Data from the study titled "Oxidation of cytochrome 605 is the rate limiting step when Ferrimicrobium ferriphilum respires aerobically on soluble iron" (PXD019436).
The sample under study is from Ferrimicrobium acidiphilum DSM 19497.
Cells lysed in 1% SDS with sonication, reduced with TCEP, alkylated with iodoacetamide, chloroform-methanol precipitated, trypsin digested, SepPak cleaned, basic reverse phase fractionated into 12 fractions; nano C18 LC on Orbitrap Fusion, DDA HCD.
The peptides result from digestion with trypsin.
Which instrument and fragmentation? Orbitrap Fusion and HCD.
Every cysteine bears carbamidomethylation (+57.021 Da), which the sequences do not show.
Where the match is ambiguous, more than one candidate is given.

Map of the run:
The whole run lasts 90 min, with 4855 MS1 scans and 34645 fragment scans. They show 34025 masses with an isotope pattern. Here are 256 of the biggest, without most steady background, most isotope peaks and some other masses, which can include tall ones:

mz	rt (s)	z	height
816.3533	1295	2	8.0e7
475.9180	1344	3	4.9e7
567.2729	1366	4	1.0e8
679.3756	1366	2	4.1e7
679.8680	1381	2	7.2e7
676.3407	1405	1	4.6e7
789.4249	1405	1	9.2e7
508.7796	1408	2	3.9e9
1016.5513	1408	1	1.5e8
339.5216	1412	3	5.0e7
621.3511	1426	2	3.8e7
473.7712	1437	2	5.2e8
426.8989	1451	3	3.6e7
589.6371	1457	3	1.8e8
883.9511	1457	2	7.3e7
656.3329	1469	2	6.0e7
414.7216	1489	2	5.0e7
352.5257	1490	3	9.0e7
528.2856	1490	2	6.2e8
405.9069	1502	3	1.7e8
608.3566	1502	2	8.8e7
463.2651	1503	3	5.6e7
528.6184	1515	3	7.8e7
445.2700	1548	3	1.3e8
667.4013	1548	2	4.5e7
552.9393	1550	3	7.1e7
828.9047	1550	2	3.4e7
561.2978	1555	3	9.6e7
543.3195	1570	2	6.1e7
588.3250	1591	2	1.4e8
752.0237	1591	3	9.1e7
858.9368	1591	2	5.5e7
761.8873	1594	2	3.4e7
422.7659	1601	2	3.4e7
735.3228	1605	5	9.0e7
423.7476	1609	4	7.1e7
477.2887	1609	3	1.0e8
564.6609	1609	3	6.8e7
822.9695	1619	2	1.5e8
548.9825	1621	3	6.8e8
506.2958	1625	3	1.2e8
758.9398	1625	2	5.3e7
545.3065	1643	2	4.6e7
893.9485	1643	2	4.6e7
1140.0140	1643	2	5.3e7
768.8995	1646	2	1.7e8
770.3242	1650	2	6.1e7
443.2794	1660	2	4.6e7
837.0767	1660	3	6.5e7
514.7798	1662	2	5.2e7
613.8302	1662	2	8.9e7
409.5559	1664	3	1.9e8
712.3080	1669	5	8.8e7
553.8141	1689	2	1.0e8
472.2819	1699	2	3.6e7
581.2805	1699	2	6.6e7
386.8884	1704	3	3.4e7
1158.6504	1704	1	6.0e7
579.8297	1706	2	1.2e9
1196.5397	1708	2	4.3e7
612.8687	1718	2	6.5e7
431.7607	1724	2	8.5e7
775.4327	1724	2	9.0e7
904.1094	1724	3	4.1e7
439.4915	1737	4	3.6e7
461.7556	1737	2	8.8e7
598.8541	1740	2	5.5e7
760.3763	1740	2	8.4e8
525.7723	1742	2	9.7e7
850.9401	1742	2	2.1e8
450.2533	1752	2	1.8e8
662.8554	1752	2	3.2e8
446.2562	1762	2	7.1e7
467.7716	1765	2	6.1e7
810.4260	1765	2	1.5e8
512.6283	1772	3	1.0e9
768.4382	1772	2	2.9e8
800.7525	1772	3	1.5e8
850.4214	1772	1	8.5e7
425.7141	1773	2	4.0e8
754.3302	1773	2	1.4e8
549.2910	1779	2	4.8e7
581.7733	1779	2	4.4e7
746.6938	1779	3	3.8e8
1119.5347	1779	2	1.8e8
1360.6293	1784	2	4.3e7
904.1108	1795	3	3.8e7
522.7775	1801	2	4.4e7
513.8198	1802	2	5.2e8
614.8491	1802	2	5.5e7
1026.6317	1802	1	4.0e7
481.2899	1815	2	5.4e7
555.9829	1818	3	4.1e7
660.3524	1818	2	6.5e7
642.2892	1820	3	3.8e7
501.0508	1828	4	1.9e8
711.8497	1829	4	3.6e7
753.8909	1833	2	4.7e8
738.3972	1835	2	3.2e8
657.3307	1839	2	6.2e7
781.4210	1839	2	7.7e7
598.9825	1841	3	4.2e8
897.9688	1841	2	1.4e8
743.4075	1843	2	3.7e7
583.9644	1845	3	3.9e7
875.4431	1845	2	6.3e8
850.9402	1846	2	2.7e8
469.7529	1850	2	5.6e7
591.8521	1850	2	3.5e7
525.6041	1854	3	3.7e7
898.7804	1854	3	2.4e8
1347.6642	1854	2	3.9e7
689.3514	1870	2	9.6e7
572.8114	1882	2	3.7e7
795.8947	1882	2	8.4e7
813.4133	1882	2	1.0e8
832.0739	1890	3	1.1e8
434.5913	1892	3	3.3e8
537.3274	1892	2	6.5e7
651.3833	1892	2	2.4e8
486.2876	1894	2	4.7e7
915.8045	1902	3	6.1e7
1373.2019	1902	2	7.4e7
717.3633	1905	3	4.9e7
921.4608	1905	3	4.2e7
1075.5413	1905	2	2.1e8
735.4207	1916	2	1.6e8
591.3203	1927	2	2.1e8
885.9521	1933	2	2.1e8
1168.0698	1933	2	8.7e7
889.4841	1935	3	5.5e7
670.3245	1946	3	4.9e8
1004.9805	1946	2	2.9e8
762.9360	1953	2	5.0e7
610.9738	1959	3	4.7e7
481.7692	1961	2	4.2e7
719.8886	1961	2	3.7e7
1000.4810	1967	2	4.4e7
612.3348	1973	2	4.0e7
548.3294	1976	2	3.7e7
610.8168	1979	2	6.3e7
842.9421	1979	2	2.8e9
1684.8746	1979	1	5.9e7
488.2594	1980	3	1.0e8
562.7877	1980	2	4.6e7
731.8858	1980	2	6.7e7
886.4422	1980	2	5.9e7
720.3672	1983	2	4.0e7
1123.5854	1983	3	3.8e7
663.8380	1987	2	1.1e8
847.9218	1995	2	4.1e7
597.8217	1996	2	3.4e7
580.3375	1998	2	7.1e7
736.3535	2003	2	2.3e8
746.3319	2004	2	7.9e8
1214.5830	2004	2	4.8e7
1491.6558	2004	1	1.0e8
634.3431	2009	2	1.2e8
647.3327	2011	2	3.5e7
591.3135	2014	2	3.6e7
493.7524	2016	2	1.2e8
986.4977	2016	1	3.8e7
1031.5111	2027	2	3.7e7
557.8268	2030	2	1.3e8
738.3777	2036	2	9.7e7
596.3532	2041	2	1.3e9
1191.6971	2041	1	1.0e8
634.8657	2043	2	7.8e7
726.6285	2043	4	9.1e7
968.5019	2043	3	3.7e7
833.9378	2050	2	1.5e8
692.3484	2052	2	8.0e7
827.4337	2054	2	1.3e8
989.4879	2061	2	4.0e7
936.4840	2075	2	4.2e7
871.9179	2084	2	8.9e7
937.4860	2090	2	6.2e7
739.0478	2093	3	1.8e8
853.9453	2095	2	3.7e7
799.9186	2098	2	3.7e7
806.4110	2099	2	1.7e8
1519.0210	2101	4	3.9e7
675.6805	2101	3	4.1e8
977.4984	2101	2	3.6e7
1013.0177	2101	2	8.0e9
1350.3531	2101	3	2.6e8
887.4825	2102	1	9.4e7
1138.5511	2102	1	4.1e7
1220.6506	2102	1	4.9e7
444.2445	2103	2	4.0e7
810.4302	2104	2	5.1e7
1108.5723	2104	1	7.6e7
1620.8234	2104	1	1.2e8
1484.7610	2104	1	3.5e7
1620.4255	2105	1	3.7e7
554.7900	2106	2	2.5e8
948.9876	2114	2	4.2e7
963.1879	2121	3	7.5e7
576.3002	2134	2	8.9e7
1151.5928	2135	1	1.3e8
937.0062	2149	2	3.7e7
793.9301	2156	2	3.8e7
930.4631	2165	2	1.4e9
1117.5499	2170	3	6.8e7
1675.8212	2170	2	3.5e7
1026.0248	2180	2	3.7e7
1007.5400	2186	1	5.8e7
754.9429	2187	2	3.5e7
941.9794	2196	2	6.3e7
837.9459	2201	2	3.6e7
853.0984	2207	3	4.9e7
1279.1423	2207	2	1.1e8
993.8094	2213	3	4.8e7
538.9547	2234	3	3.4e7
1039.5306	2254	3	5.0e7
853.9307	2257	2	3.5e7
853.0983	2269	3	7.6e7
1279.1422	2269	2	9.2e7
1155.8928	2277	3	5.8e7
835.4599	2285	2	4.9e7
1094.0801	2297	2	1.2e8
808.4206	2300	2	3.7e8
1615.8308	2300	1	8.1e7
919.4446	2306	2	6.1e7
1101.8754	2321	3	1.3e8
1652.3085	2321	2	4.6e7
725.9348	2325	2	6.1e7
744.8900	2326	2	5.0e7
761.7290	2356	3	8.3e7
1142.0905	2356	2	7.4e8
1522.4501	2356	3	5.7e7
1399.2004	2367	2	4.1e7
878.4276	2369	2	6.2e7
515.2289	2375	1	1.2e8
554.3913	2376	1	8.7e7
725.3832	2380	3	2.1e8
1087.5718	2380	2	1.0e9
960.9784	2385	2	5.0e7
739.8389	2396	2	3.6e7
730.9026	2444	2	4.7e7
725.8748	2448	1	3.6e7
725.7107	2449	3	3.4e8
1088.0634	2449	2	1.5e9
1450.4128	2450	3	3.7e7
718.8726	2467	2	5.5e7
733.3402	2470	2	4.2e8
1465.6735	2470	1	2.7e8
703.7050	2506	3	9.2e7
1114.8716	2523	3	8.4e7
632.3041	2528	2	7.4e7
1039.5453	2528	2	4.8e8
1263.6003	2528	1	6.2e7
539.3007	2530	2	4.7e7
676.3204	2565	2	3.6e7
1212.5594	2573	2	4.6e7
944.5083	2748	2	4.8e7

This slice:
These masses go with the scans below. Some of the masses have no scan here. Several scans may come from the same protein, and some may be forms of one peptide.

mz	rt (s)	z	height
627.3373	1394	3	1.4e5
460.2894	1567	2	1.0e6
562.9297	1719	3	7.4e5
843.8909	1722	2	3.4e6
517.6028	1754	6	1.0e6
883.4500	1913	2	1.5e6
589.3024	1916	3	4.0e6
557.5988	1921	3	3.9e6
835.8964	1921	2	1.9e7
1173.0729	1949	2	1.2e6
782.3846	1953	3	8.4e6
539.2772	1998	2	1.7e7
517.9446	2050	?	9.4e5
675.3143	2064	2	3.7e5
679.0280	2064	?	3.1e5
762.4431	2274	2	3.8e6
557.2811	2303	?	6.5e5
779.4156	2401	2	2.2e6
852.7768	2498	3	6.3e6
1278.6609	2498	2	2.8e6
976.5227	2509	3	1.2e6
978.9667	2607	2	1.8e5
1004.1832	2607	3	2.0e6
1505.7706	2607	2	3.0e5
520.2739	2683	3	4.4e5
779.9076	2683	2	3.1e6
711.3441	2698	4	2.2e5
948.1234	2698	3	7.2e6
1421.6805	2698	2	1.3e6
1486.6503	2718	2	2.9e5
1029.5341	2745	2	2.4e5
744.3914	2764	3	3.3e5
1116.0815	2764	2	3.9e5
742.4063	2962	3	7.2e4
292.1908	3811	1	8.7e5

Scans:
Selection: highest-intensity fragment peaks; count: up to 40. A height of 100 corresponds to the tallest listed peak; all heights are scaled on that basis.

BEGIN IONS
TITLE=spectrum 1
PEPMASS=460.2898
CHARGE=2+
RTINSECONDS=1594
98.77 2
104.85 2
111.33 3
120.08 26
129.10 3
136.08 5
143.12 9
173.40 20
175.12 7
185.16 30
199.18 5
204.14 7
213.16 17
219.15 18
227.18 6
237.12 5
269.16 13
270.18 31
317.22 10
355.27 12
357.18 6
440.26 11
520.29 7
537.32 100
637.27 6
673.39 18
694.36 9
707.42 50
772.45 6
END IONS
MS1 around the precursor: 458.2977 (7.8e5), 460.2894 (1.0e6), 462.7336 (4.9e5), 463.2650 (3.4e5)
Ion assignments: 175.12 = y1+ +R | 440.26 = y4+ +PAP | 537.32 = y5+ +P | 269.16 = y5++ | 707.42 = y7+ +GI | 213.16 = b2+ +LV | 270.18 = b3+ +G | 520.29 = y5-NH3+ | 185.16 = a2+
Hits:
* LVGIPPAPR [99%]
From: Chaperone protein DnaK (dnaK, A0A0D8FY77)

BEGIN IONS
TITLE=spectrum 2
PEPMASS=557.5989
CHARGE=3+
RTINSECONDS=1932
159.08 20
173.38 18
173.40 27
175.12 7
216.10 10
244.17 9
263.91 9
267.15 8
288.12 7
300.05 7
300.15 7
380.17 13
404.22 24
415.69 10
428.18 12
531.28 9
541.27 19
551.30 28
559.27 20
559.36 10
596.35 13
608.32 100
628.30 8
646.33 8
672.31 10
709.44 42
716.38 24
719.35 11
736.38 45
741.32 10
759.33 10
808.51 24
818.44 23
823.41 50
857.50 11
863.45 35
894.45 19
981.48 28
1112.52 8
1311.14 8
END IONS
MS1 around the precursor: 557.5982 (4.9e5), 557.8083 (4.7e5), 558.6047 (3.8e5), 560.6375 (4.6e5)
Ion assignments: 175.12 = y1+ +R | 404.22 = y3+ +TQ | 551.30 = y4+ +F | 608.32 = y5+ +G | 736.38 = y6+ +Q | 823.41 = y7+ +S | 894.45 = y8+ +A | 981.48 = y9+ +S | 1112.52 = y10+ +M | 159.08 = b2+ +SA | 559.27 = b6+ | 267.15 = y4-H2O++ | 719.35 = y6-NH3+ | 428.18 = b5-H2O+ | 541.27 = b6-H2O+ | 672.31 = b7-H2O+ | 759.33 = b8-H2O+ | 531.28 = a6+ | 216.10 = int SQ | 288.12 = int ATD | 300.15 = int DAL
Hits:
* SATDALMSASQGFTQR [99%]
From: Chaperone protein DnaK (dnaK, A0A0D8FY77)
Probably co-isolated: IARPASIVFTEELPK (3+, m/z 557.65): 244.17 = y2+ | 596.35 = b6+ | 709.44 = b7+ | 716.38 = y6+ | 808.51 = b8+ | 863.45 = y7+

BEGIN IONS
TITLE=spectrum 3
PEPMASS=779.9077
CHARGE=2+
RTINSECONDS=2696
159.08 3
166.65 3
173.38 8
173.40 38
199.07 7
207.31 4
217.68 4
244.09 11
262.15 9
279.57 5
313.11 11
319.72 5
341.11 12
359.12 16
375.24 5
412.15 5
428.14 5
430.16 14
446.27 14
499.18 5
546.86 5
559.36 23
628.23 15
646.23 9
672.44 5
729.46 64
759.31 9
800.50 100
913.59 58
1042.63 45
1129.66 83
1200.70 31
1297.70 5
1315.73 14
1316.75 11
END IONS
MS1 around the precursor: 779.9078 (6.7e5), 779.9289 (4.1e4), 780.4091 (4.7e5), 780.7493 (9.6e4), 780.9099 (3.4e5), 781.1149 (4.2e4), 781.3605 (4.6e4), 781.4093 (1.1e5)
Ion assignments: 262.15 = y2+ +SR | 375.24 = y3+ +L | 446.27 = y4+ +A | 559.36 = y5+ +L | 672.44 = y6+ +L | 729.46 = y7+ +G | 800.50 = y8+ +A | 913.59 = y9+ +I | 1042.63 = y10+ +E | 1129.66 = y11+ +S | 1200.70 = y12+ +A | 1315.73 = y13+ +D | 244.09 = b3+ +N[+0.9840]GA | 359.12 = b4+ +D | 430.16 = b5+ +A | 646.23 = b7+ +SE | 759.31 = b8+ +I | 341.11 = b4-H2O+ | 412.15 = b5-H2O+ | 499.18 = b6-H2O+ | 628.23 = b7-H2O+ | 159.08 = int AS
Hits:
* N[+0.9840]GADASEIAGLLALSR [99%]
From: Alanine racemase N-terminal domain-containing protein (FEAC_15670, A0A0D8FTM9)

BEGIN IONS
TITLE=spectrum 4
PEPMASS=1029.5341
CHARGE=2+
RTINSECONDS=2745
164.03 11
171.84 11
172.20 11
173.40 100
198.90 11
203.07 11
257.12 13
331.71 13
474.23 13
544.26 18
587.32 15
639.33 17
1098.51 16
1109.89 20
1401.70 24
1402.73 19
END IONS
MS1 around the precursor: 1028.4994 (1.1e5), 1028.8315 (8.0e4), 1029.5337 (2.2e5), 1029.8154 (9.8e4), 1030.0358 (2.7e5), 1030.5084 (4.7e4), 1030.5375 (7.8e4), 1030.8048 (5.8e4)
Ion assignments: 474.23 = y4+ | 587.32 = y5+ +L | 1401.70 = y13+ | 257.12 = y2-H2O+ | 639.33 = b6-H2O+
Hits:
* ELLSDVPTTDLSSILAQQQ [60%]
* other [40%]
From: NAD-specific glutamate dehydrogenase (gdhB, A0A0D8FYP6), if the peptide is right

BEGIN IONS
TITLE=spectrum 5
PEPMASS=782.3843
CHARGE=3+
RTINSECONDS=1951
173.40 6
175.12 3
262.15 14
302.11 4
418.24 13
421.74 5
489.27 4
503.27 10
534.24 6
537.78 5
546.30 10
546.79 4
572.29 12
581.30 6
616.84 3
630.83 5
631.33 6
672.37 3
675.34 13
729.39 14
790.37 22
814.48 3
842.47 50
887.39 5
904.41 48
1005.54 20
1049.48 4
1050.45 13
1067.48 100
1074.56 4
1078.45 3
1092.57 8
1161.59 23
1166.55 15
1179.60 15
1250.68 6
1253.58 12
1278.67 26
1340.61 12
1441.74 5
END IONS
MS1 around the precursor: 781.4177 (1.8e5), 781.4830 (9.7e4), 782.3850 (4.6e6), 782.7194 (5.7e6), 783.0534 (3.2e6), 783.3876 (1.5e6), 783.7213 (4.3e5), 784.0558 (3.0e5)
Ion assignments: 175.12 = y1+ +R | 262.15 = y2+ +S | 418.24 = y4+ +GV | 546.30 = y5+ +Q | 675.34 = y6+ +E | 790.37 = y7+ +D | 904.41 = y8+ +N | 1067.48 = y9+ +Y | 534.24 = y9++ | 1166.55 = y10+ +V | 1253.58 = y11+ +S | 1340.61 = y12+ +S | 672.37 = b6+ | 729.39 = b7+ +G | 842.47 = b8+ +L | 421.74 = b8++ | 1005.54 = b9+ +Y | 503.27 = b9++ | 1092.57 = b10+ +S | 546.79 = b10++ | 1179.60 = b11+ +S | 1278.67 = b12+ +V | 1441.74 = b13+ +Y | 887.39 = y8-NH3+ | 1049.48 = y9-H2O+ | 1050.45 = y9-NH3+ | 1074.56 = b10-H2O+ | 537.78 = b10-H2O++ | 1161.59 = b11-H2O+ | 581.30 = b11-H2O++ | 630.83 = b12-H2O++ | 814.48 = a8+ | 1250.68 = a12+ | 631.33 = b12-H2O++ M+1
Hits:
* LRSDLSGLYSSVYNDEQGVSR [99%]
From: Aminopeptidase (pepN, A0A0D8FXE1)

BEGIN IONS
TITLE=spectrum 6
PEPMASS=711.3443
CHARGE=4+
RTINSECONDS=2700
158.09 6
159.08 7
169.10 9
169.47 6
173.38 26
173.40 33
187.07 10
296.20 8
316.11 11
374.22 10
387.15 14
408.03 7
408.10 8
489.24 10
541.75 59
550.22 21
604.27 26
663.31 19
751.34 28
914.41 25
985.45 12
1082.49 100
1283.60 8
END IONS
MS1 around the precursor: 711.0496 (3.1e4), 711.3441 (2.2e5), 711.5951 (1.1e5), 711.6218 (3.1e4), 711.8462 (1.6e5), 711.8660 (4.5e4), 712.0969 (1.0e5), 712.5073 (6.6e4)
Ion assignments: 374.22 = y3+ +AQR | 489.24 = y4+ +D | 604.27 = y5+ +D | 751.34 = y6+ +F | 914.41 = y7+ +Y | 1082.49 = y9+ +PA | 541.75 = y9++ | 187.07 = b2+ +DA | 316.11 = b3+ +E | 387.15 = b4+ +A | 550.22 = b5+ +Y | 663.31 = b6+ +L | 158.09 = y1-NH3+ | 159.08 = a2+ | 169.10 = int PA
Hits:
* DAEAYLGDTVNQAVITVPAYFDDAQR [90%]
From: Chaperone protein DnaK (dnaK, A0A0D8FY77)

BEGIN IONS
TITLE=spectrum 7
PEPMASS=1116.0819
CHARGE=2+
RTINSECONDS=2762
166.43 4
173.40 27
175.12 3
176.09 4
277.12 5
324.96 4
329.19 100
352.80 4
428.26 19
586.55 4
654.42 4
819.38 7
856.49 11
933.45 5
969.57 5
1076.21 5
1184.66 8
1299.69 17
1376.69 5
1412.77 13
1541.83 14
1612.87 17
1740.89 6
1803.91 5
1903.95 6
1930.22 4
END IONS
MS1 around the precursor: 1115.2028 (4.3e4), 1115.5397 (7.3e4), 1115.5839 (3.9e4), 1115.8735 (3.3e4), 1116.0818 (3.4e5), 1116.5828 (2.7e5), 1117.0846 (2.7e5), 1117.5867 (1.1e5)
Ion assignments: 175.12 = y1+ +R | 329.19 = y3+ +PG | 428.26 = y4+ +V | 654.42 = y6+ +LL | 856.49 = y8+ +SD | 969.57 = y9+ +I | 1184.66 = y11+ +SQ | 1299.69 = y12+ +D | 1412.77 = y13+ +I | 1541.83 = y14+ +Q[+0.9840] | 1612.87 = y15+ +A | 1740.89 = y16+ +Q | 277.12 = b2+ +EF | 819.38 = b7+ | 1803.91 = b16+
Hits:
* EFLTQAQ[+0.9840]IDSQISDLLVPGR [98%]
From: NAD-specific glutamate dehydrogenase (gdhB, A0A0D8FYP6)

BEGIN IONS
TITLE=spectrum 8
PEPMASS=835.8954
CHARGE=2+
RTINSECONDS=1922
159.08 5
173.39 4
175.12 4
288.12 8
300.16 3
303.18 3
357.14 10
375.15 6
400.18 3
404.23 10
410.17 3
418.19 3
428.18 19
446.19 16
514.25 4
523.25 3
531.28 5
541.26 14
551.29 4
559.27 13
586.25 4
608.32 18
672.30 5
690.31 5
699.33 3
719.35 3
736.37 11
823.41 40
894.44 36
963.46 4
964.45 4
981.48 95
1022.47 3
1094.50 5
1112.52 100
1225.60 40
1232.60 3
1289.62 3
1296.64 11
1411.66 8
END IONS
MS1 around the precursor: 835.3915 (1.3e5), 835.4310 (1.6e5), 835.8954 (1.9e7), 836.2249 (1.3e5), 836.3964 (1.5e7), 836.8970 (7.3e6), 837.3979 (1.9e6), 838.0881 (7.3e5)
Same neutral mass as scan 2, in a different charge state and at about the same time. The peaks in common include scan 2's y3+, y4+, y5+, y6+, y7+, y8+, y9+ and y10+.
Ion assignments: 175.12 = y1+ +R | 303.18 = y2+ +Q | 404.23 = y3+ +T | 551.29 = y4+ +F | 608.32 = y5+ +G | 736.37 = y6+ +Q | 823.41 = y7+ +S | 894.44 = y8+ +A | 981.48 = y9+ +S | 1112.52 = y10+ +M | 1225.60 = y11+ +L | 1296.64 = y12+ +A | 1411.66 = y13+ +D | 159.08 = b2+ +SA | 375.15 = b4+ +TD | 446.19 = b5+ +A | 559.27 = b6+ +L | 690.31 = b7+ +M | 719.35 = y6-NH3+ | 963.46 = y9-H2O+ | 964.45 = y9-NH3+ | 1094.50 = y10-H2O+ | 357.14 = b4-H2O+ | 428.18 = b5-H2O+ | 541.26 = b6-H2O+ | 672.30 = b7-H2O+ | 418.19 = a5+ | 531.28 = a6+ | 288.12 = int ATD | 300.16 = int DAL
Hits:
* SATDALMSASQGFTQR [99%]
From: Chaperone protein DnaK (dnaK, A0A0D8FY77)

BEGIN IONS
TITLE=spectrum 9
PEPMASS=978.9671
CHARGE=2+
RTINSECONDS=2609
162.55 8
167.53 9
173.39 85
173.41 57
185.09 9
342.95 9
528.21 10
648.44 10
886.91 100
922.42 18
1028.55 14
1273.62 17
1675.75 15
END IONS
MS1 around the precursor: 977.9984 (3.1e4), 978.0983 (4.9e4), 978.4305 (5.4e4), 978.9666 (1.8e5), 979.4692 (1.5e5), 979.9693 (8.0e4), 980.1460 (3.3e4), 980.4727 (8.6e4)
Ion assignments: 1028.55 = y8+ | 1273.62 = y10+ +NM | 1675.75 = y14+ | 886.91 = y15++ +P | 922.42 = y16++ +A | 185.09 = int PS
Hits:
* IAPSDAENMFDLLTYEK [90%]
From: Aminopeptidase (pepN, A0A0D8FXE1)

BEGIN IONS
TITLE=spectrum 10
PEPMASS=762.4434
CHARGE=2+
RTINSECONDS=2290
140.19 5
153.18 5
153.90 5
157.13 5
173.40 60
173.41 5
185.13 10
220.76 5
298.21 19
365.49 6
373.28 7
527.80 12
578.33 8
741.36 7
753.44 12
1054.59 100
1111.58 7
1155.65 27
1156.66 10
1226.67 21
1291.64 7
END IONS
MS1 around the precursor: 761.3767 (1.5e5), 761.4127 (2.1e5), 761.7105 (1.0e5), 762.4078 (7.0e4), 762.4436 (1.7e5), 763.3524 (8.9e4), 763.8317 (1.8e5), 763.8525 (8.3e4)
Ion assignments: 1054.59 = y9+ | 527.80 = y9++ | 1155.65 = y10+ +T | 578.33 = y10++ | 1226.67 = y11+ +A | 185.13 = b2+ +AL | 298.21 = b3+ +L | 157.13 = a2+ | 753.44 = parent-H2O++
Hits:
* ALLATPEQLEVLAR [90%]
From: DAK2 domain protein (FEAC_08070, A0A0D8FVQ9)

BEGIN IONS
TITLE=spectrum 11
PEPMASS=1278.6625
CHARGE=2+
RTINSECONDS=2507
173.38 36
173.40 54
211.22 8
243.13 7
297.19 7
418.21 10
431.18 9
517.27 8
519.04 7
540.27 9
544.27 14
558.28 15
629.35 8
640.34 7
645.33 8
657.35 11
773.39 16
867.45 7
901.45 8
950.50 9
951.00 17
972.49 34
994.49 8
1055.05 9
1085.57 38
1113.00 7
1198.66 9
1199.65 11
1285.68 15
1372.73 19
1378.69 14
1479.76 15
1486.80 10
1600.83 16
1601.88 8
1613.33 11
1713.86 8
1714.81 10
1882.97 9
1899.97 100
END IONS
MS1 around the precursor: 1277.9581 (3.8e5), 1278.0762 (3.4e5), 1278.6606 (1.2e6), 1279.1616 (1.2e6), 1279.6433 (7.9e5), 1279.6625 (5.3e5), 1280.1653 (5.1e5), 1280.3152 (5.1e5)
Ion assignments: 418.21 = y3+ +QDR | 517.27 = y4+ +V | 645.33 = y5+ +Q | 773.39 = y6+ +Q | 901.45 = y7+ +Q | 972.49 = y8+ +A | 1085.57 = y9+ +L | 1198.66 = y10+ +I | 1285.68 = y11+ +S | 1372.73 = y12+ +S | 1600.83 = y14+ +DL | 1899.97 = y17+ +PTT | 950.50 = y17++ | 243.13 = b2+ +EL | 558.28 = b5+ +LSD | 657.35 = b6+ +V | 1882.97 = y17-NH3+ | 540.27 = b5-H2O+ | 629.35 = a6+ | 951.00 = y17++ M+1
Hits:
* ELLSDVPTTDLSSILAQQQVQDR [99%]
From: NAD-specific glutamate dehydrogenase (gdhB, A0A0D8FYP6)

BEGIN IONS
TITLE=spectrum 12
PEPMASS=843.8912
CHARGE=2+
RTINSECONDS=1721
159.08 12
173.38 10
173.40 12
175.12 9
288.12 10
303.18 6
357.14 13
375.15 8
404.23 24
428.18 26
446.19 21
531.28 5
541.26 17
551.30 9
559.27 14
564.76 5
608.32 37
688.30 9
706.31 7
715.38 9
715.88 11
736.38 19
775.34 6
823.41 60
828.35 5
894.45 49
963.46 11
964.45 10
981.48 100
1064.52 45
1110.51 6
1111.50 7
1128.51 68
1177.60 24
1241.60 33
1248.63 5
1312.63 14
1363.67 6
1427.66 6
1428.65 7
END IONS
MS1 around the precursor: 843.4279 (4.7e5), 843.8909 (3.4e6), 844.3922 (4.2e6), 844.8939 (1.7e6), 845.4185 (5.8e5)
Compared with scan 8, this peptide measures about 15.99 Da heavier. Shared peaks include that scan's y2+, y3+, y4+, y5+, y6+, y7+, y8+ and y9+. Moved by the same mass: that scan's b7+ to 706.31, y10+ to 1128.51, y11+ to 1241.60, y12+ to 1312.63, y13+ to 1427.66.
Ion assignments: 175.12 = y1+ +R | 303.18 = y2+ +Q | 404.23 = y3+ +T | 551.30 = y4+ +F | 608.32 = y5+ +G | 736.38 = y6+ +Q | 823.41 = y7+ +S | 894.45 = y8+ +A | 981.48 = y9+ +S | 1128.51 = y10+ +M[+15.9949] | 564.76 = y10++ | 1241.60 = y11+ +L | 1312.63 = y12+ +A | 1427.66 = y13+ +D | 159.08 = b2+ +SA | 375.15 = b4+ +TD | 446.19 = b5+ +A | 559.27 = b6+ +L | 706.31 = b7+ +M[+15.9949] | 963.46 = y9-H2O+ | 964.45 = y9-NH3+ | 1064.52 = y10-CH4SO+ | 1110.51 = y10-H2O+ | 1177.60 = y11-CH4SO+ | 1248.63 = y12-CH4SO+ | 1363.67 = y13-CH4SO+ | 357.14 = b4-H2O+ | 428.18 = b5-H2O+ | 541.26 = b6-H2O+ | 688.30 = b7-H2O+ | 531.28 = a6+ | 288.12 = int ATD
Hits:
* SATDALM[+15.9949]SASQGFTQR [99%]
From: Chaperone protein DnaK (dnaK, A0A0D8FY77)

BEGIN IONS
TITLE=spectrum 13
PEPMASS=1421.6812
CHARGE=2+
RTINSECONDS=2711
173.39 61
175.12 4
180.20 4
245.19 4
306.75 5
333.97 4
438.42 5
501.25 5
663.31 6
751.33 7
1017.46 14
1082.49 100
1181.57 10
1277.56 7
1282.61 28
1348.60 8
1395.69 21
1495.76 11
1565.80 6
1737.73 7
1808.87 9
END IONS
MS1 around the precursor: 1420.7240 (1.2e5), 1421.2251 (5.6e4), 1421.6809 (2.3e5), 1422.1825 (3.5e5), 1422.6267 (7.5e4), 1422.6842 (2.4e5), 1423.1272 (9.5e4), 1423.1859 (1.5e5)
Same neutral mass as scan 6, at another charge and at about the same time. Shared peaks include that scan's b6+, y6+ and y9+.
Ion assignments: 175.12 = y1+ +R | 751.33 = y6+ | 1082.49 = y9+ +PAY | 1181.57 = y10+ +V | 1282.61 = y11+ +T | 1395.69 = y12+ +I | 1565.80 = y14+ +AV | 663.31 = b6+ | 1277.56 = b12+ | 1348.60 = b13+ +A | 1017.46 = b10-H2O+
Hits:
* DAEAYLGDTVNQAVITVPAYFDDAQR [90%]
From: Chaperone protein DnaK (dnaK, A0A0D8FY77)

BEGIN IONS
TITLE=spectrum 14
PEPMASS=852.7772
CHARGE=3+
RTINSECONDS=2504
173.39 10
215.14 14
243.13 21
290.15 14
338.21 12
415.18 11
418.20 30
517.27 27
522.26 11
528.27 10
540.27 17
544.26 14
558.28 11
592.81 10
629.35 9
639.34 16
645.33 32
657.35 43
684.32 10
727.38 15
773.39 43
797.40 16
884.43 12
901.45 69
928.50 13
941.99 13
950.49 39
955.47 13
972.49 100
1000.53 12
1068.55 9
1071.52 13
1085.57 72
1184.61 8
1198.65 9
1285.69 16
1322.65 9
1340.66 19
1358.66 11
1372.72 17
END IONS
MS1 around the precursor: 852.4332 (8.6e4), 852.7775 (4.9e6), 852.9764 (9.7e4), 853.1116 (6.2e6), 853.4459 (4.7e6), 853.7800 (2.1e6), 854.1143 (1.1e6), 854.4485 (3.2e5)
The same neutral mass as scan 11, in a different charge state and at about the same time. Shared peaks include that scan's y6+, y7+, y8+, y9+, y10+, y11+, y12+ and y17++.
Ion assignments: 290.15 = y2+ +DR | 418.20 = y3+ +Q | 517.27 = y4+ +V | 645.33 = y5+ +Q | 773.39 = y6+ +Q | 901.45 = y7+ +Q | 972.49 = y8+ +A | 1085.57 = y9+ +L | 1198.65 = y10+ +I | 1285.69 = y11+ +S | 1372.72 = y12+ +S | 950.49 = y17++ | 243.13 = b2+ +EL | 558.28 = b5+ +LSD | 657.35 = b6+ +V | 1071.52 = b10+ | 1184.61 = b11+ +L | 1358.66 = b13+ +SS | 884.43 = y7-NH3+ | 955.47 = y8-NH3+ | 1068.55 = y9-NH3+ | 941.99 = y17-NH3++ | 338.21 = b3-H2O+ | 540.27 = b5-H2O+ | 639.34 = b6-H2O+ | 1340.66 = b13-H2O+ | 215.14 = a2+ | 629.35 = a6+ | 415.18 = int PTTD | 528.27 = int PTTDL
Hits:
* ELLSDVPTTDLSSILAQQQVQDR [99%]
From: NAD-specific glutamate dehydrogenase (gdhB, A0A0D8FYP6)

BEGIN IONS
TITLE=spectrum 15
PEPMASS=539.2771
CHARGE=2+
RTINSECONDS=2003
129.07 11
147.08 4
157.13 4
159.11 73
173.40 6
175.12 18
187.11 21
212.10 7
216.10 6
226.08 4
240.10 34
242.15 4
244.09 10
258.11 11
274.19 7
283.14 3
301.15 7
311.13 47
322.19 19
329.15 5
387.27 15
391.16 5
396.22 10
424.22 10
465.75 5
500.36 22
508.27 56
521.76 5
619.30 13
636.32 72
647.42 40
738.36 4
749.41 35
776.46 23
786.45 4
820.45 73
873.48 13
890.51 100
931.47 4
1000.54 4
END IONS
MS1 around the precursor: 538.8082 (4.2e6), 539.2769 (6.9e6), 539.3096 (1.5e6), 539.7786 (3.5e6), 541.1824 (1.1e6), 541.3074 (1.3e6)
Ion assignments: 175.12 = y1+ +R | 322.19 = y2+ +F | 508.27 = y3+ +W | 636.32 = y4+ +Q | 749.41 = y5+ +L | 820.45 = y6+ +A | 258.11 = b2+ +EQ | 329.15 = b3+ +A | 619.30 = y4-NH3+ | 931.47 = y7-NH3+ | 240.10 = b2-H2O+ | 311.13 = b3-H2O+ | 424.22 = b4-H2O+ | 738.36 = b6-H2O+ | 301.15 = a3+ | 242.15 = int LQ
Hits:
* EQALQWFR [99%]
From: Aminopeptidase (pepN, A0A0D8FXE1)

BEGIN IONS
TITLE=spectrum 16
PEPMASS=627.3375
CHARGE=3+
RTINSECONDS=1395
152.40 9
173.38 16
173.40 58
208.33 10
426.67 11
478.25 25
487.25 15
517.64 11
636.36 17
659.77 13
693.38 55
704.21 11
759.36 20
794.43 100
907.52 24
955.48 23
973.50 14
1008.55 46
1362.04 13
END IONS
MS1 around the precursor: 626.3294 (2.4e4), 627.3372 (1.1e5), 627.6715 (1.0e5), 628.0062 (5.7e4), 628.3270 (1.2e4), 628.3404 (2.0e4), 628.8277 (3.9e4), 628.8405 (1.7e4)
Ion assignments: 636.36 = y6+ | 693.38 = y7+ +G | 794.43 = y8+ +T | 907.52 = y9+ +I | 1008.55 = y10+ +T | 759.36 = b7+ | 973.50 = b9+ +IT | 487.25 = b9++ | 955.48 = b9-H2O+ | 478.25 = b9-H2O++
Hits:
* ATNKEQSITITGTTSLSK [90%]
From: Chaperone protein DnaK (dnaK, A0A0D8FY77)

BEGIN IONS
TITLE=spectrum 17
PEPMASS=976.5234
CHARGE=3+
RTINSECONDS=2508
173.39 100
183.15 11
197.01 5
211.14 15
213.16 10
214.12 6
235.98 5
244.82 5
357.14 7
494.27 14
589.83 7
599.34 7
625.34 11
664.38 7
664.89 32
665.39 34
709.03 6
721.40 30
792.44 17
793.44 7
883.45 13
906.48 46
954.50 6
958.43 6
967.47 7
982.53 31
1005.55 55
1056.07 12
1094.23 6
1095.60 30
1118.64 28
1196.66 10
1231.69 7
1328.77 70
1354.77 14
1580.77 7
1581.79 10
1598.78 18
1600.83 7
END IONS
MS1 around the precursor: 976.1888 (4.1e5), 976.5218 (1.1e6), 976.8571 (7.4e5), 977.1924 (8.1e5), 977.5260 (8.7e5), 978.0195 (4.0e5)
Ion assignments: 494.27 = y4+ | 664.38 = y6+ +GI | 721.40 = y7+ +G | 792.44 = y8+ +A | 906.48 = y9+ +N | 1005.55 = y10+ +V | 1118.64 = y11+ +I | 1231.69 = y12+ +I | 1328.77 = y13+ +P | 664.89 = y13++ | 213.16 = b2+ +VL | 883.45 = b8+ | 982.53 = b9+ +V | 1095.60 = b10+ +L | 1196.66 = b11+ +T | 1598.78 = b15+ | 1580.77 = b15-H2O+ | 1581.79 = b15-NH3+ | 183.15 = int PI-CO | 211.14 = int PI | 665.39 = y13++ M+1
Hits:
* VLLGQQ[+0.9840]DQVLTADSEPIIVNAGGIGVYR as its M+1 isotope [30%]
* VLLGQ[+0.9840]QDQVLTADSEPIIVNAGGIGVYR as its M+1 isotope [30%]
* VLLGQQDQ[+0.9840]VLTADSEPIIVNAGGIGVYR as its M+1 isotope [30%]
From: Aminopeptidase (pepN, A0A0D8FXE1)

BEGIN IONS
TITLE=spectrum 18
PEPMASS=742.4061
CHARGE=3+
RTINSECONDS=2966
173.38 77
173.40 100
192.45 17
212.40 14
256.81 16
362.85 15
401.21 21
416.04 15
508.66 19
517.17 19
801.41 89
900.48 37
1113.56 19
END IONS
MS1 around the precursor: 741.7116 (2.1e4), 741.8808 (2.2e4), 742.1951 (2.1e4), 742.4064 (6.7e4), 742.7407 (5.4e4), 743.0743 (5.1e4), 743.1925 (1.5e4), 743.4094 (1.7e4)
Ion assignments: 801.41 = y7+ | 401.21 = y7++ | 900.48 = y8+ +V | 1113.56 = b11+
Hits:
* NTVGDLLVTAEIVVPETLDAR [60%]
* other [40%]
From: Chaperone protein DnaJ (dnaJ1, A0A0D8FWD3), if the peptide is right

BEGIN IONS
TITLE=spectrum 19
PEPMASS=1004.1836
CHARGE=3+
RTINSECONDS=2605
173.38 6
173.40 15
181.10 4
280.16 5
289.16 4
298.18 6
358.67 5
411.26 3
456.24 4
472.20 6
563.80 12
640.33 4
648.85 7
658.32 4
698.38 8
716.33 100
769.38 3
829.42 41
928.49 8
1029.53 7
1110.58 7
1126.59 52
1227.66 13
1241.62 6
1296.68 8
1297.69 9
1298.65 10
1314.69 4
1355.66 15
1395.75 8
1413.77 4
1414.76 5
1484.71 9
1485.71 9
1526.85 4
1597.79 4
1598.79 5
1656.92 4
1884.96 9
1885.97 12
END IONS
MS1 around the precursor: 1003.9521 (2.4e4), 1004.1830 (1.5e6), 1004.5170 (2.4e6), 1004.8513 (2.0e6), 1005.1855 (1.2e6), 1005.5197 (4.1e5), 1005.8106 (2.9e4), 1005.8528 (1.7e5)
Ion assignments: 289.16 = y3+ +GGR | 716.33 = y7+ | 358.67 = y7++ | 829.42 = y8+ +I | 928.49 = y9+ +V | 1126.59 = y11+ +PT | 563.80 = y11++ | 1241.62 = y12+ +D | 1298.65 = y13+ +G | 1355.66 = y14+ +G | 1484.71 = y15+ +E | 1597.79 = y16+ +L | 456.24 = b5+ | 1029.53 = b11+ | 1227.66 = b13+ +VV | 1314.69 = b14+ +S | 1413.77 = b15+ +V | 1526.85 = b16+ +L | 1884.96 = b20+ | 1110.58 = b12-H2O+ | 1296.68 = b14-H2O+ | 1297.69 = b14-NH3+ | 1395.75 = b15-H2O+ | 280.16 = int PTV-H2O | 298.18 = int PTV | 411.26 = int PTVI | 1414.76 = b15+ M+1 | 1485.71 = y15+ M+1 | 1598.79 = y16+ M+1 | 1885.97 = b20+ M+1
Hits:
* AVGIDLGTTNSVVSVLEGGDPTVIPNSEGGR [90%]
From: Chaperone protein DnaK (dnaK, A0A0D8FY77)

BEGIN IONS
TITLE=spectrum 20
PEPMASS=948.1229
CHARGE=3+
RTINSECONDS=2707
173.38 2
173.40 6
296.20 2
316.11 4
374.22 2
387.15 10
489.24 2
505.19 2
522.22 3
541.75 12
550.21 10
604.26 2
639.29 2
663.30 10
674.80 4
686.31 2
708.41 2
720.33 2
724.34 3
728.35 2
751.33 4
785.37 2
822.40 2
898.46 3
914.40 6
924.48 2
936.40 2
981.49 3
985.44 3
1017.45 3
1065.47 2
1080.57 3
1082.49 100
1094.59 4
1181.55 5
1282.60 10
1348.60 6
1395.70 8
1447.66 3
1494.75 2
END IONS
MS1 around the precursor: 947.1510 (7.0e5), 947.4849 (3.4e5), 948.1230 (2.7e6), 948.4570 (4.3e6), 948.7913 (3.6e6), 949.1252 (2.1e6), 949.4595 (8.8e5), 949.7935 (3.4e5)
Same neutral mass as scan 13, in a different charge state and at about the same time. Shared peaks include scan 13's b6+, b13+, y6+, y9+, y10+, y11+ and y12+.
Ion assignments: 374.22 = y3+ +AQR | 489.24 = y4+ +D | 604.26 = y5+ +D | 751.33 = y6+ +F | 914.40 = y7+ +Y | 985.44 = y8+ +A | 1082.49 = y9+ +P | 541.75 = y9++ | 1181.55 = y10+ +V | 1282.60 = y11+ +T | 1395.70 = y12+ +I | 1494.75 = y13+ +V | 316.11 = b3+ +DAE | 387.15 = b4+ +A | 550.21 = b5+ +Y | 663.30 = b6+ +L | 936.40 = b9+ +GDT | 1348.60 = b13+ | 1447.66 = b14+ +V | 1065.47 = y9-NH3+ | 1017.45 = b10-H2O+ | 522.22 = a5+
Hits:
* DAEAYLGDTVNQAVITVPAYFDDAQR [99%]
From: Chaperone protein DnaK (dnaK, A0A0D8FY77)

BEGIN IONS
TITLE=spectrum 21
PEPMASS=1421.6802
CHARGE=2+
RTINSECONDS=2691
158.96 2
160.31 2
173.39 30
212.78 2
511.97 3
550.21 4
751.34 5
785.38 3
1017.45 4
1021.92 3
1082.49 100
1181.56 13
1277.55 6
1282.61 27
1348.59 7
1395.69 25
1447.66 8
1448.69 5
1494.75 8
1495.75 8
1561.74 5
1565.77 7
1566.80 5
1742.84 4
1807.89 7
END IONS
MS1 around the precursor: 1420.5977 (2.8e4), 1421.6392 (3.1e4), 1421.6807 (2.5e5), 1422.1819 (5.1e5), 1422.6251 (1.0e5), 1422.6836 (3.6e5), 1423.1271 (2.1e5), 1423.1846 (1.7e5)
Same neutral mass as scan 20, at another charge and at about the same time. Recurring here: that scan's b13+, b14+, y6+, y9+, y10+, y11+, y12+ and y13+.
Ion assignments: 751.34 = y6+ | 1082.49 = y9+ +PAY | 1181.56 = y10+ +V | 1282.61 = y11+ +T | 1395.69 = y12+ +I | 1494.75 = y13+ +V | 1807.89 = y16+ +NQA | 550.21 = b5+ | 1277.55 = b12+ | 1348.59 = b13+ +A | 1447.66 = b14+ +V | 1017.45 = b10-H2O+ | 1742.84 = b17-H2O+ | 1495.75 = y13+ M+1
Hits:
* DAEAYLGDTVNQAVITVPAYFDDAQR [90%]
From: Chaperone protein DnaK (dnaK, A0A0D8FY77)

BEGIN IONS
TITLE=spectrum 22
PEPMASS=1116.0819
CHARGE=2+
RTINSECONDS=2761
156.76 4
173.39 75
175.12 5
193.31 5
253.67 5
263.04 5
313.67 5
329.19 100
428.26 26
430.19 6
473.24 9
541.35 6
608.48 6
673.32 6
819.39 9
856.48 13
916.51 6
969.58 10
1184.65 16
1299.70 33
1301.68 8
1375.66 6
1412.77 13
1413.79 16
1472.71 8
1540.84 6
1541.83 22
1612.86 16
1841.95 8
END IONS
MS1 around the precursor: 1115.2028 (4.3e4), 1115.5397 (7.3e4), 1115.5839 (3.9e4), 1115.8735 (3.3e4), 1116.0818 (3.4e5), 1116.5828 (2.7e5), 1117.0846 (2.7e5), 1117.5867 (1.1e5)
Same precursor as scan 7 and at about the same time. Recurring here: scan 7's y4+, y8+, y9+, y11+, y12+, y13+, y14+ and y15+.
Ion assignments: 175.12 = y1+ +R | 329.19 = y3+ +PG | 428.26 = y4+ +V | 541.35 = y5+ +L | 856.48 = y8+ +SDL | 969.58 = y9+ +I | 1184.65 = y11+ +SQ | 1299.70 = y12+ +D | 1412.77 = y13+ +I | 1541.83 = y14+ +Q[+0.9840] | 1612.86 = y15+ +A | 1841.95 = y17+ +TQ | 819.39 = b7+ | 1375.66 = b12+ | 473.24 = b4-H2O+ | 673.32 = b6-NH3+ | 430.19 = int TQAQ[+0.9840] | 1413.79 = y13+ M+1
Hits:
* EFLTQAQ[+0.9840]IDSQISDLLVPGR [90%]
From: NAD-specific glutamate dehydrogenase (gdhB, A0A0D8FYP6)

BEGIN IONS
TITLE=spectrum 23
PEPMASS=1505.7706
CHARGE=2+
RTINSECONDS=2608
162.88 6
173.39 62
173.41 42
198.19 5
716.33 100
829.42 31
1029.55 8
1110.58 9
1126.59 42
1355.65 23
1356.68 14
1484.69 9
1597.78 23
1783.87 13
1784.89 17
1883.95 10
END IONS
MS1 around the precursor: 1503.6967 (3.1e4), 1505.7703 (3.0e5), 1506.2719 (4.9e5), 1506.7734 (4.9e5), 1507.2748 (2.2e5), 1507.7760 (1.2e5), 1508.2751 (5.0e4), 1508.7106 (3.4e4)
The same neutral mass as scan 19, at another charge and at about the same time. The peaks in common include that scan's y7+, y8+, y11+, y14+, y15+ and y16+.
Ion assignments: 716.33 = y7+ | 829.42 = y8+ +I | 1029.55 = y10+ +TV | 1126.59 = y11+ +P | 1355.65 = y14+ +GGD | 1484.69 = y15+ +E | 1597.78 = y16+ +L | 1783.87 = y18+ +SV | 1110.58 = b12-H2O+ | 1784.89 = y18+ M+1
Hits:
* AVGIDLGTTNSVVSVLEGGDPTVIPNSEGGR [90%]
From: Chaperone protein DnaK (dnaK, A0A0D8FY77)

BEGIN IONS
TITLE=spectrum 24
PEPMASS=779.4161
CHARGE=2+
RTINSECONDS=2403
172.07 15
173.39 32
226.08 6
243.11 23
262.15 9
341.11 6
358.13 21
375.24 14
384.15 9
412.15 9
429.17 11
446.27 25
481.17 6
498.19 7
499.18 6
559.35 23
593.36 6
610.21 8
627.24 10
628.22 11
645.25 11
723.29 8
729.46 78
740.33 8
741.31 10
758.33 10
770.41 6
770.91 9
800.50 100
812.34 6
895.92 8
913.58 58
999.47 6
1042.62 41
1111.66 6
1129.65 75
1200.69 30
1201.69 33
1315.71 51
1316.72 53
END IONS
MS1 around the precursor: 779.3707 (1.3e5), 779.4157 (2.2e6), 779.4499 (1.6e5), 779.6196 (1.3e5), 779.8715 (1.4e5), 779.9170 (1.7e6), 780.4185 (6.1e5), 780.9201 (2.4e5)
Compared with scan 3, the neutral mass is about 0.98 Da lighter. Shared peaks include that scan's y5+, y7+, y8+, y9+, y10+, y11+, y12+ and y13+. Moved by the same mass: scan 3's b3+ to 243.11, b4+ to 358.13, b5+ to 429.17, b7+ to 645.25, b8+ to 758.33.
Ion assignments: 262.15 = y2+ +SR | 375.24 = y3+ +L | 446.27 = y4+ +A | 559.35 = y5+ +L | 729.46 = y7+ +GL | 800.50 = y8+ +A | 913.58 = y9+ +I | 1042.62 = y10+ +E | 1129.65 = y11+ +S | 1200.69 = y12+ +A | 1315.71 = y13+ +D | 172.07 = b2+ +NG | 243.11 = b3+ +A | 358.13 = b4+ +D | 429.17 = b5+ +A | 645.25 = b7+ +SE | 758.33 = b8+ +I | 999.47 = b11+ +AGL | 226.08 = b3-NH3+ | 341.11 = b4-NH3+ | 412.15 = b5-NH3+ | 498.19 = b6-H2O+ | 499.18 = b6-NH3+ | 627.24 = b7-H2O+ | 628.22 = b7-NH3+ | 740.33 = b8-H2O+ | 741.31 = b8-NH3+ | 812.34 = b9-NH3+ | 770.41 = parent-H2O++ | 770.91 = parent-H2O++ M+1 | 1201.69 = y12+ M+1 | 1316.72 = y13+ M+1
Hits:
* NGADASEIAGLLALSR [99%]
From: Alanine racemase N-terminal domain-containing protein (FEAC_15670, A0A0D8FTM9)

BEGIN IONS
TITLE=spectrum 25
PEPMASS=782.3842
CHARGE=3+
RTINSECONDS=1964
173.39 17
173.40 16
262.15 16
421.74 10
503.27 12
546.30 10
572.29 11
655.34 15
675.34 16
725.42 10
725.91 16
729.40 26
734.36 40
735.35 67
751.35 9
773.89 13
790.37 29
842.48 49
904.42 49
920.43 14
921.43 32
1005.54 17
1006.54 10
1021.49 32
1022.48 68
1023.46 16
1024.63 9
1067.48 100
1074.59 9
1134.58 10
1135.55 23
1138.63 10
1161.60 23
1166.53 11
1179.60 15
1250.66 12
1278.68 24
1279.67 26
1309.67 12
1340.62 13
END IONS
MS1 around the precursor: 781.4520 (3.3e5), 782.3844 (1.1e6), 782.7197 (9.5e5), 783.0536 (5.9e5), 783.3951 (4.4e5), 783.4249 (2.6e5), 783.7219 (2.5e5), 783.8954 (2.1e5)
The same precursor as scan 5 and at about the same time. The peaks in common include that scan's b12+, y2+, y5+, y6+, y7+, y8+, y9+ and y12+.
Ion assignments: 262.15 = y2+ +SR | 546.30 = y5+ +QGV | 675.34 = y6+ +E | 790.37 = y7+ +D | 904.42 = y8+ +N | 1067.48 = y9+ +Y | 1340.62 = y12+ +SSV | 729.40 = b7+ | 842.48 = b8+ +L | 421.74 = b8++ | 1005.54 = b9+ +Y | 503.27 = b9++ | 1179.60 = b11+ +SS | 1278.68 = b12+ +V | 655.34 = b6-NH3+ | 1161.60 = b11-H2O+ | 1279.67 = b12+ M+1
Hits:
* LRSDLSGLYSSVYNDEQGVSR [99%]
From: Aminopeptidase (pepN, A0A0D8FXE1)

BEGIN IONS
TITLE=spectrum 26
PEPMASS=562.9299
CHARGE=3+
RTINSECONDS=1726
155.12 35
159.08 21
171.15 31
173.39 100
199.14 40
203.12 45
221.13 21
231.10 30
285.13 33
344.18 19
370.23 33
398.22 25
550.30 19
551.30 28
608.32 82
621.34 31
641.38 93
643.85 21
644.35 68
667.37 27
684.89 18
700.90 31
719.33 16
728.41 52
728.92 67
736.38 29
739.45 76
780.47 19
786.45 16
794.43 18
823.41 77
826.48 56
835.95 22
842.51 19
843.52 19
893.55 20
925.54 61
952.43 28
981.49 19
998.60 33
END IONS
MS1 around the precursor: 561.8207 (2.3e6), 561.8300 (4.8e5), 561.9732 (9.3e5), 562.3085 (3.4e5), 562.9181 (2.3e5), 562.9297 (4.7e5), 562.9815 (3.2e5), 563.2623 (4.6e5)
Same neutral mass as scan 12, in a different charge state and at about the same time. The peaks in common include scan 12's b2+, y4+, y5+, y6+, y7+ and y9+.
Ion assignments: 551.30 = y4+ | 608.32 = y5+ +G | 736.38 = y6+ +Q | 823.41 = y7+ +S | 981.49 = y9+ +SA | 159.08 = b2+ +SA
Hits:
* SATDALM[+15.9949]SASQGFTQR [90%]
From: Chaperone protein DnaK (dnaK, A0A0D8FY77)

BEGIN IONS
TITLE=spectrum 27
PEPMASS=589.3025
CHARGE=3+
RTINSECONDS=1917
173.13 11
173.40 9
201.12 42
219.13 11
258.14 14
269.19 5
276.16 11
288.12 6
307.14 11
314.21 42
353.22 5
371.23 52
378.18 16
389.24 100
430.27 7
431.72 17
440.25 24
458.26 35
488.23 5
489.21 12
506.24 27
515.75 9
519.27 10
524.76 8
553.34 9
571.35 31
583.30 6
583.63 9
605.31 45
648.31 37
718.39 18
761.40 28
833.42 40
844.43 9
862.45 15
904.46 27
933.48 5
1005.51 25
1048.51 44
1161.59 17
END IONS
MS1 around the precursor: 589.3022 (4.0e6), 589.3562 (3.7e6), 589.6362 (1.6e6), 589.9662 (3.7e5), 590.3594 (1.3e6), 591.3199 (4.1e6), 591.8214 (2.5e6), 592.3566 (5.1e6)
Ion assignments: 307.14 = y2+ +CK | 378.18 = y3+ +A | 506.24 = y4+ +Q | 605.31 = y5+ +V | 718.39 = y6+ +L | 833.42 = y7+ +D | 904.46 = y8+ +A | 1005.51 = y9+ +T | 519.27 = b4+ | 648.31 = b5+ +E | 761.40 = b6+ +L | 862.45 = b7+ +T | 431.72 = b7++ | 933.48 = b8+ +A | 1048.51 = b9+ +D | 524.76 = b9++ | 1161.59 = b10+ +L | 488.23 = y4-H2O+ | 489.21 = y4-NH3+ | 844.43 = b7-H2O+ | 515.75 = b9-H2O++ | 583.30 = parent-H2O+++ | 583.63 = parent-NH3+++ | 288.12 = int TAD
Hits:
* SRFQELTADLVQACK [99%]
From: Chaperone protein DnaK (dnaK, A0A0D8FY77)

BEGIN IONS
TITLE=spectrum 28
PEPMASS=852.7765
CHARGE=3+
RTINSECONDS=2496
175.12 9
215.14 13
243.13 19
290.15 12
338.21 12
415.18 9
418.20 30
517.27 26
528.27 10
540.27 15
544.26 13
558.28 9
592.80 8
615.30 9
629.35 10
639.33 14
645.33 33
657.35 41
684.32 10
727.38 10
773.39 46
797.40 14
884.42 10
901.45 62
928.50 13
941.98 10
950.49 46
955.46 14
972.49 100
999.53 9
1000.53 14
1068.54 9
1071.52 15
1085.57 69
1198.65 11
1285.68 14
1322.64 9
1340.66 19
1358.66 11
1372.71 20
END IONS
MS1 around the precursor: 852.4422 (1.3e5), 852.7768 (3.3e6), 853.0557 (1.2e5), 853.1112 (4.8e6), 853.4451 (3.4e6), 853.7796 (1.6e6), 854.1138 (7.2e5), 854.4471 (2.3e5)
Same precursor as scan 14 and at about the same time. Shared peaks include scan 14's y6+, y7+, y8+, y9+, y10+, y11+, y12+ and y17++.
Ion assignments: 175.12 = y1+ +R | 290.15 = y2+ +D | 418.20 = y3+ +Q | 517.27 = y4+ +V | 645.33 = y5+ +Q | 773.39 = y6+ +Q | 901.45 = y7+ +Q | 972.49 = y8+ +A | 1085.57 = y9+ +L | 1198.65 = y10+ +I | 1285.68 = y11+ +S | 1372.71 = y12+ +S | 950.49 = y17++ | 243.13 = b2+ +EL | 558.28 = b5+ +LSD | 657.35 = b6+ +V | 1071.52 = b10+ | 1358.66 = b13+ +LSS | 884.42 = y7-NH3+ | 955.46 = y8-NH3+ | 1068.54 = y9-NH3+ | 941.98 = y17-NH3++ | 338.21 = b3-H2O+ | 540.27 = b5-H2O+ | 639.33 = b6-H2O+ | 1340.66 = b13-H2O+ | 215.14 = a2+ | 629.35 = a6+ | 415.18 = int PTTD | 528.27 = int PTTDL | 615.30 = int PTTDLS
Hits:
* ELLSDVPTTDLSSILAQQQVQDR [99%]
From: NAD-specific glutamate dehydrogenase (gdhB, A0A0D8FYP6)

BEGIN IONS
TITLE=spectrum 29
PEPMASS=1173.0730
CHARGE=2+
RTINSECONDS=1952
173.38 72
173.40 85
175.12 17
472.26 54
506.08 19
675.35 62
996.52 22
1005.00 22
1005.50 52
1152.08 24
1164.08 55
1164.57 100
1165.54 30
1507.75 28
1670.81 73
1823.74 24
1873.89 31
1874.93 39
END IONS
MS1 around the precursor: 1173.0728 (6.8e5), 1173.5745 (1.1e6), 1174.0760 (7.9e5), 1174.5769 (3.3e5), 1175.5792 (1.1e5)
Ion assignments: 175.12 = y1+ +R | 675.35 = y6+ | 1873.89 = y17+ | 472.26 = b4+ | 1670.81 = b15+ | 1164.08 = parent-H2O++ | 1164.57 = parent-NH3++
Hits:
* LRSDLSGLYSSVYNDEQGVSR [60%]
* other [40%]
From: Aminopeptidase (pepN, A0A0D8FXE1), if the peptide is right

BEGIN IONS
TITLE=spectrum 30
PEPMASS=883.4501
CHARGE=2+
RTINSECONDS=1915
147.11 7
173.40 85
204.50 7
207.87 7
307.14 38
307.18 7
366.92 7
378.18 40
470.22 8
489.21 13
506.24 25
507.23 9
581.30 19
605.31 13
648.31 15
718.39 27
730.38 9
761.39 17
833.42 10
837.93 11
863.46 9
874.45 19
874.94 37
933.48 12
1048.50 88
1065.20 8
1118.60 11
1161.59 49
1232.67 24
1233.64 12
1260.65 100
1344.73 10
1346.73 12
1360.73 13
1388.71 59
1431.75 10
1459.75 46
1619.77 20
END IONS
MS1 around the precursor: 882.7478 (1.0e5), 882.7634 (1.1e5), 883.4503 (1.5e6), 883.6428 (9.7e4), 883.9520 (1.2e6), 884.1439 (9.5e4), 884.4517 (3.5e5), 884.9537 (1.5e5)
Same neutral mass as scan 27, at another charge and at about the same time. Recurring here: that scan's b9+, b10+, y2+, y3+, y4+, y5+, y6+ and y7+.
Ion assignments: 147.11 = y1+ +K | 307.14 = y2+ +C | 378.18 = y3+ +A | 506.24 = y4+ +Q | 605.31 = y5+ +V | 718.39 = y6+ +L | 833.42 = y7+ +D | 1118.60 = y10+ +LTA | 648.31 = b5+ | 761.39 = b6+ +L | 933.48 = b8+ +TA | 1048.50 = b9+ +D | 1161.59 = b10+ +L | 581.30 = b10++ | 1260.65 = b11+ +V | 1388.71 = b12+ +Q | 1459.75 = b13+ +A | 730.38 = b13++ | 1619.77 = b14+ +C | 489.21 = y4-NH3+ | 1232.67 = a11+ | 1360.73 = a12+ | 1431.75 = a13+ | 874.45 = parent-H2O++ | 874.94 = parent-NH3++
Hits:
* SRFQELTADLVQACK [99%]
From: Chaperone protein DnaK (dnaK, A0A0D8FY77)

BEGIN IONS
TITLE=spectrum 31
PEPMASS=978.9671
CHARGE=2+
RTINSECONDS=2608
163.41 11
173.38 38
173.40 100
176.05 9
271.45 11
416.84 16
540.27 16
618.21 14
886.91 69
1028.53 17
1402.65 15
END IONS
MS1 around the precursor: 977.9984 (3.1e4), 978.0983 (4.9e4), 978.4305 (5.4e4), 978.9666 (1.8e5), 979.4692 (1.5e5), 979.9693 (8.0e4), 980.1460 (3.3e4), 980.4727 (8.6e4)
Ion assignments: 540.27 = y4+ | 1028.53 = y8+ | 1402.65 = y11+ +ENM | 886.91 = y15++
Hits:
* IAPSDAENMFDLLTYEK [90%]
From: Aminopeptidase (pepN, A0A0D8FXE1)

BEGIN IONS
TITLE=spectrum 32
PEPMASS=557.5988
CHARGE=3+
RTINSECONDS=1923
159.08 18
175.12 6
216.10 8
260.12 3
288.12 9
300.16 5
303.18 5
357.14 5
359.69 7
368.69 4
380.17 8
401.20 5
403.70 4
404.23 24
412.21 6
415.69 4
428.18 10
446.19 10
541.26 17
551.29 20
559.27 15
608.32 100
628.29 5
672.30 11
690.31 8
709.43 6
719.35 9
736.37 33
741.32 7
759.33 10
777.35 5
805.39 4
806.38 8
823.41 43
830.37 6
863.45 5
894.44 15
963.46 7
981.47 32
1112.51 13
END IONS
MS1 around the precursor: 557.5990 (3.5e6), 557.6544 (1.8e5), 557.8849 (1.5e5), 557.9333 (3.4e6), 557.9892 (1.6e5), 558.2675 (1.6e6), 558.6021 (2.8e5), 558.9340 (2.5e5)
The same precursor as scan 2 and at about the same time. Recurring here: scan 2's y3+, y4+, y5+, y6+, y7+, y8+, y9+ and y10+.
Ion assignments: 175.12 = y1+ +R | 303.18 = y2+ +Q | 404.23 = y3+ +T | 551.29 = y4+ +F | 608.32 = y5+ +G | 736.37 = y6+ +Q | 368.69 = y6++ | 823.41 = y7+ +S | 412.21 = y7++ | 894.44 = y8+ +A | 981.47 = y9+ +S | 1112.51 = y10+ +M | 159.08 = b2+ +SA | 260.12 = b3+ +T | 446.19 = b5+ +DA | 559.27 = b6+ +L | 690.31 = b7+ +M | 777.35 = b8+ +S | 719.35 = y6-NH3+ | 359.69 = y6-H2O++ | 805.39 = y7-H2O+ | 806.38 = y7-NH3+ | 403.70 = y7-NH3++ | 963.46 = y9-H2O+ | 357.14 = b4-H2O+ | 428.18 = b5-H2O+ | 541.26 = b6-H2O+ | 672.30 = b7-H2O+ | 759.33 = b8-H2O+ | 830.37 = b9-H2O+ | 216.10 = int SQ | 288.12 = int ATD | 300.16 = int DAL | 401.20 = int TDAL
Hits:
* SATDALMSASQGFTQR [99%]
From: Chaperone protein DnaK (dnaK, A0A0D8FY77)

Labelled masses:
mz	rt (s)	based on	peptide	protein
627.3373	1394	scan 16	ATNKEQSITITGTTSLSK	dnaK
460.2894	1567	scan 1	LVGIPPAPR	dnaK
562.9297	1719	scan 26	SATDALM[+15.9949]SASQGFTQR	dnaK
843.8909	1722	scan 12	SATDALM[+15.9949]SASQGFTQR	dnaK
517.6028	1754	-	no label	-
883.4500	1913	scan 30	SRFQELTADLVQACK	dnaK
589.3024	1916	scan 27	SRFQELTADLVQACK	dnaK
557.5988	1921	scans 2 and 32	SATDALMSASQGFTQR	dnaK
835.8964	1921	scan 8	SATDALMSASQGFTQR	dnaK
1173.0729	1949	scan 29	LRSDLSGLYSSVYNDEQGVSR (uncertain)	pepN, if the peptide is right
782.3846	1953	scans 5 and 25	LRSDLSGLYSSVYNDEQGVSR	pepN
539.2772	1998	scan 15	EQALQWFR	pepN
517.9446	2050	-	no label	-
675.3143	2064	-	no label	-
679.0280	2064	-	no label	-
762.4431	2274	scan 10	ALLATPEQLEVLAR	DAK2 domain protein (A0A0D8FVQ9)
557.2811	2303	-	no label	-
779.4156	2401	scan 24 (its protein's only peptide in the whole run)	NGADASEIAGLLALSR	Alanine racemase N-terminal domain-containing protein (A0A0D8FTM9) (rests on one peptide)
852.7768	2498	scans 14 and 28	ELLSDVPTTDLSSILAQQQVQDR	gdhB
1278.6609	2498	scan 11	ELLSDVPTTDLSSILAQQQVQDR	gdhB
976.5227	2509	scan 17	VLLGQQ[+0.9840]DQVLTADSEPIIVNAGGIGVYR as its M+1 isotope (uncertain)	pepN
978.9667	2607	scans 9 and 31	IAPSDAENMFDLLTYEK	pepN
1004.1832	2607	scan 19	AVGIDLGTTNSVVSVLEGGDPTVIPNSEGGR	dnaK
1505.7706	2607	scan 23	AVGIDLGTTNSVVSVLEGGDPTVIPNSEGGR	dnaK
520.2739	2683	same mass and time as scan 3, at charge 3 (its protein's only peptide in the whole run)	N[+0.9840]GADASEIAGLLALSR	Alanine racemase N-terminal domain-containing protein (A0A0D8FTM9) (rests on one peptide)
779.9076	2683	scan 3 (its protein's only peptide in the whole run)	N[+0.9840]GADASEIAGLLALSR	Alanine racemase N-terminal domain-containing protein (A0A0D8FTM9) (rests on one peptide)
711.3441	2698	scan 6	DAEAYLGDTVNQAVITVPAYFDDAQR	dnaK
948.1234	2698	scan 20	DAEAYLGDTVNQAVITVPAYFDDAQR	dnaK
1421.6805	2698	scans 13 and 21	DAEAYLGDTVNQAVITVPAYFDDAQR	dnaK
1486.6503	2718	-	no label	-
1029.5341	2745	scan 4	ELLSDVPTTDLSSILAQQQ (uncertain)	gdhB, if the peptide is right
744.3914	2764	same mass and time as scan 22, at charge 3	EFLTQAQ[+0.9840]IDSQISDLLVPGR	gdhB
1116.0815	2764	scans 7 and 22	EFLTQAQ[+0.9840]IDSQISDLLVPGR	gdhB
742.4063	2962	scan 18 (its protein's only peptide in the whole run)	NTVGDLLVTAEIVVPETLDAR (uncertain)	dnaJ1, if the peptide is right (rests on one peptide)
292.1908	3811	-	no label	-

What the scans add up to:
- Scans 1, 2, 6, 8, 12, 13, 16, 19, 20, 21, 23, 26, 27, 30 and 32: 6 peptides of Chaperone protein DnaK (dnaK, A0A0D8FY77). These scans cover residues 4-34, 102-127, 275-289, 431-439, 464-481 and 558-573 of its 618 residues.
- Scans 5, 9, 15, 17, 25 and 31: 4 peptides of Aminopeptidase (pepN, A0A0D8FXE1). These scans cover residues 102-122, 372-388, 503-530 and 661-668 of its 847 residues. Scan 29 may belong here too.
- Scans 7, 11, 14, 22 and 28: 2 peptides of NAD-specific glutamate dehydrogenase (gdhB, A0A0D8FYP6). These scans cover residues 1430-1449 and 1489-1511 of its 1555 residues. Scan 4 may belong here too.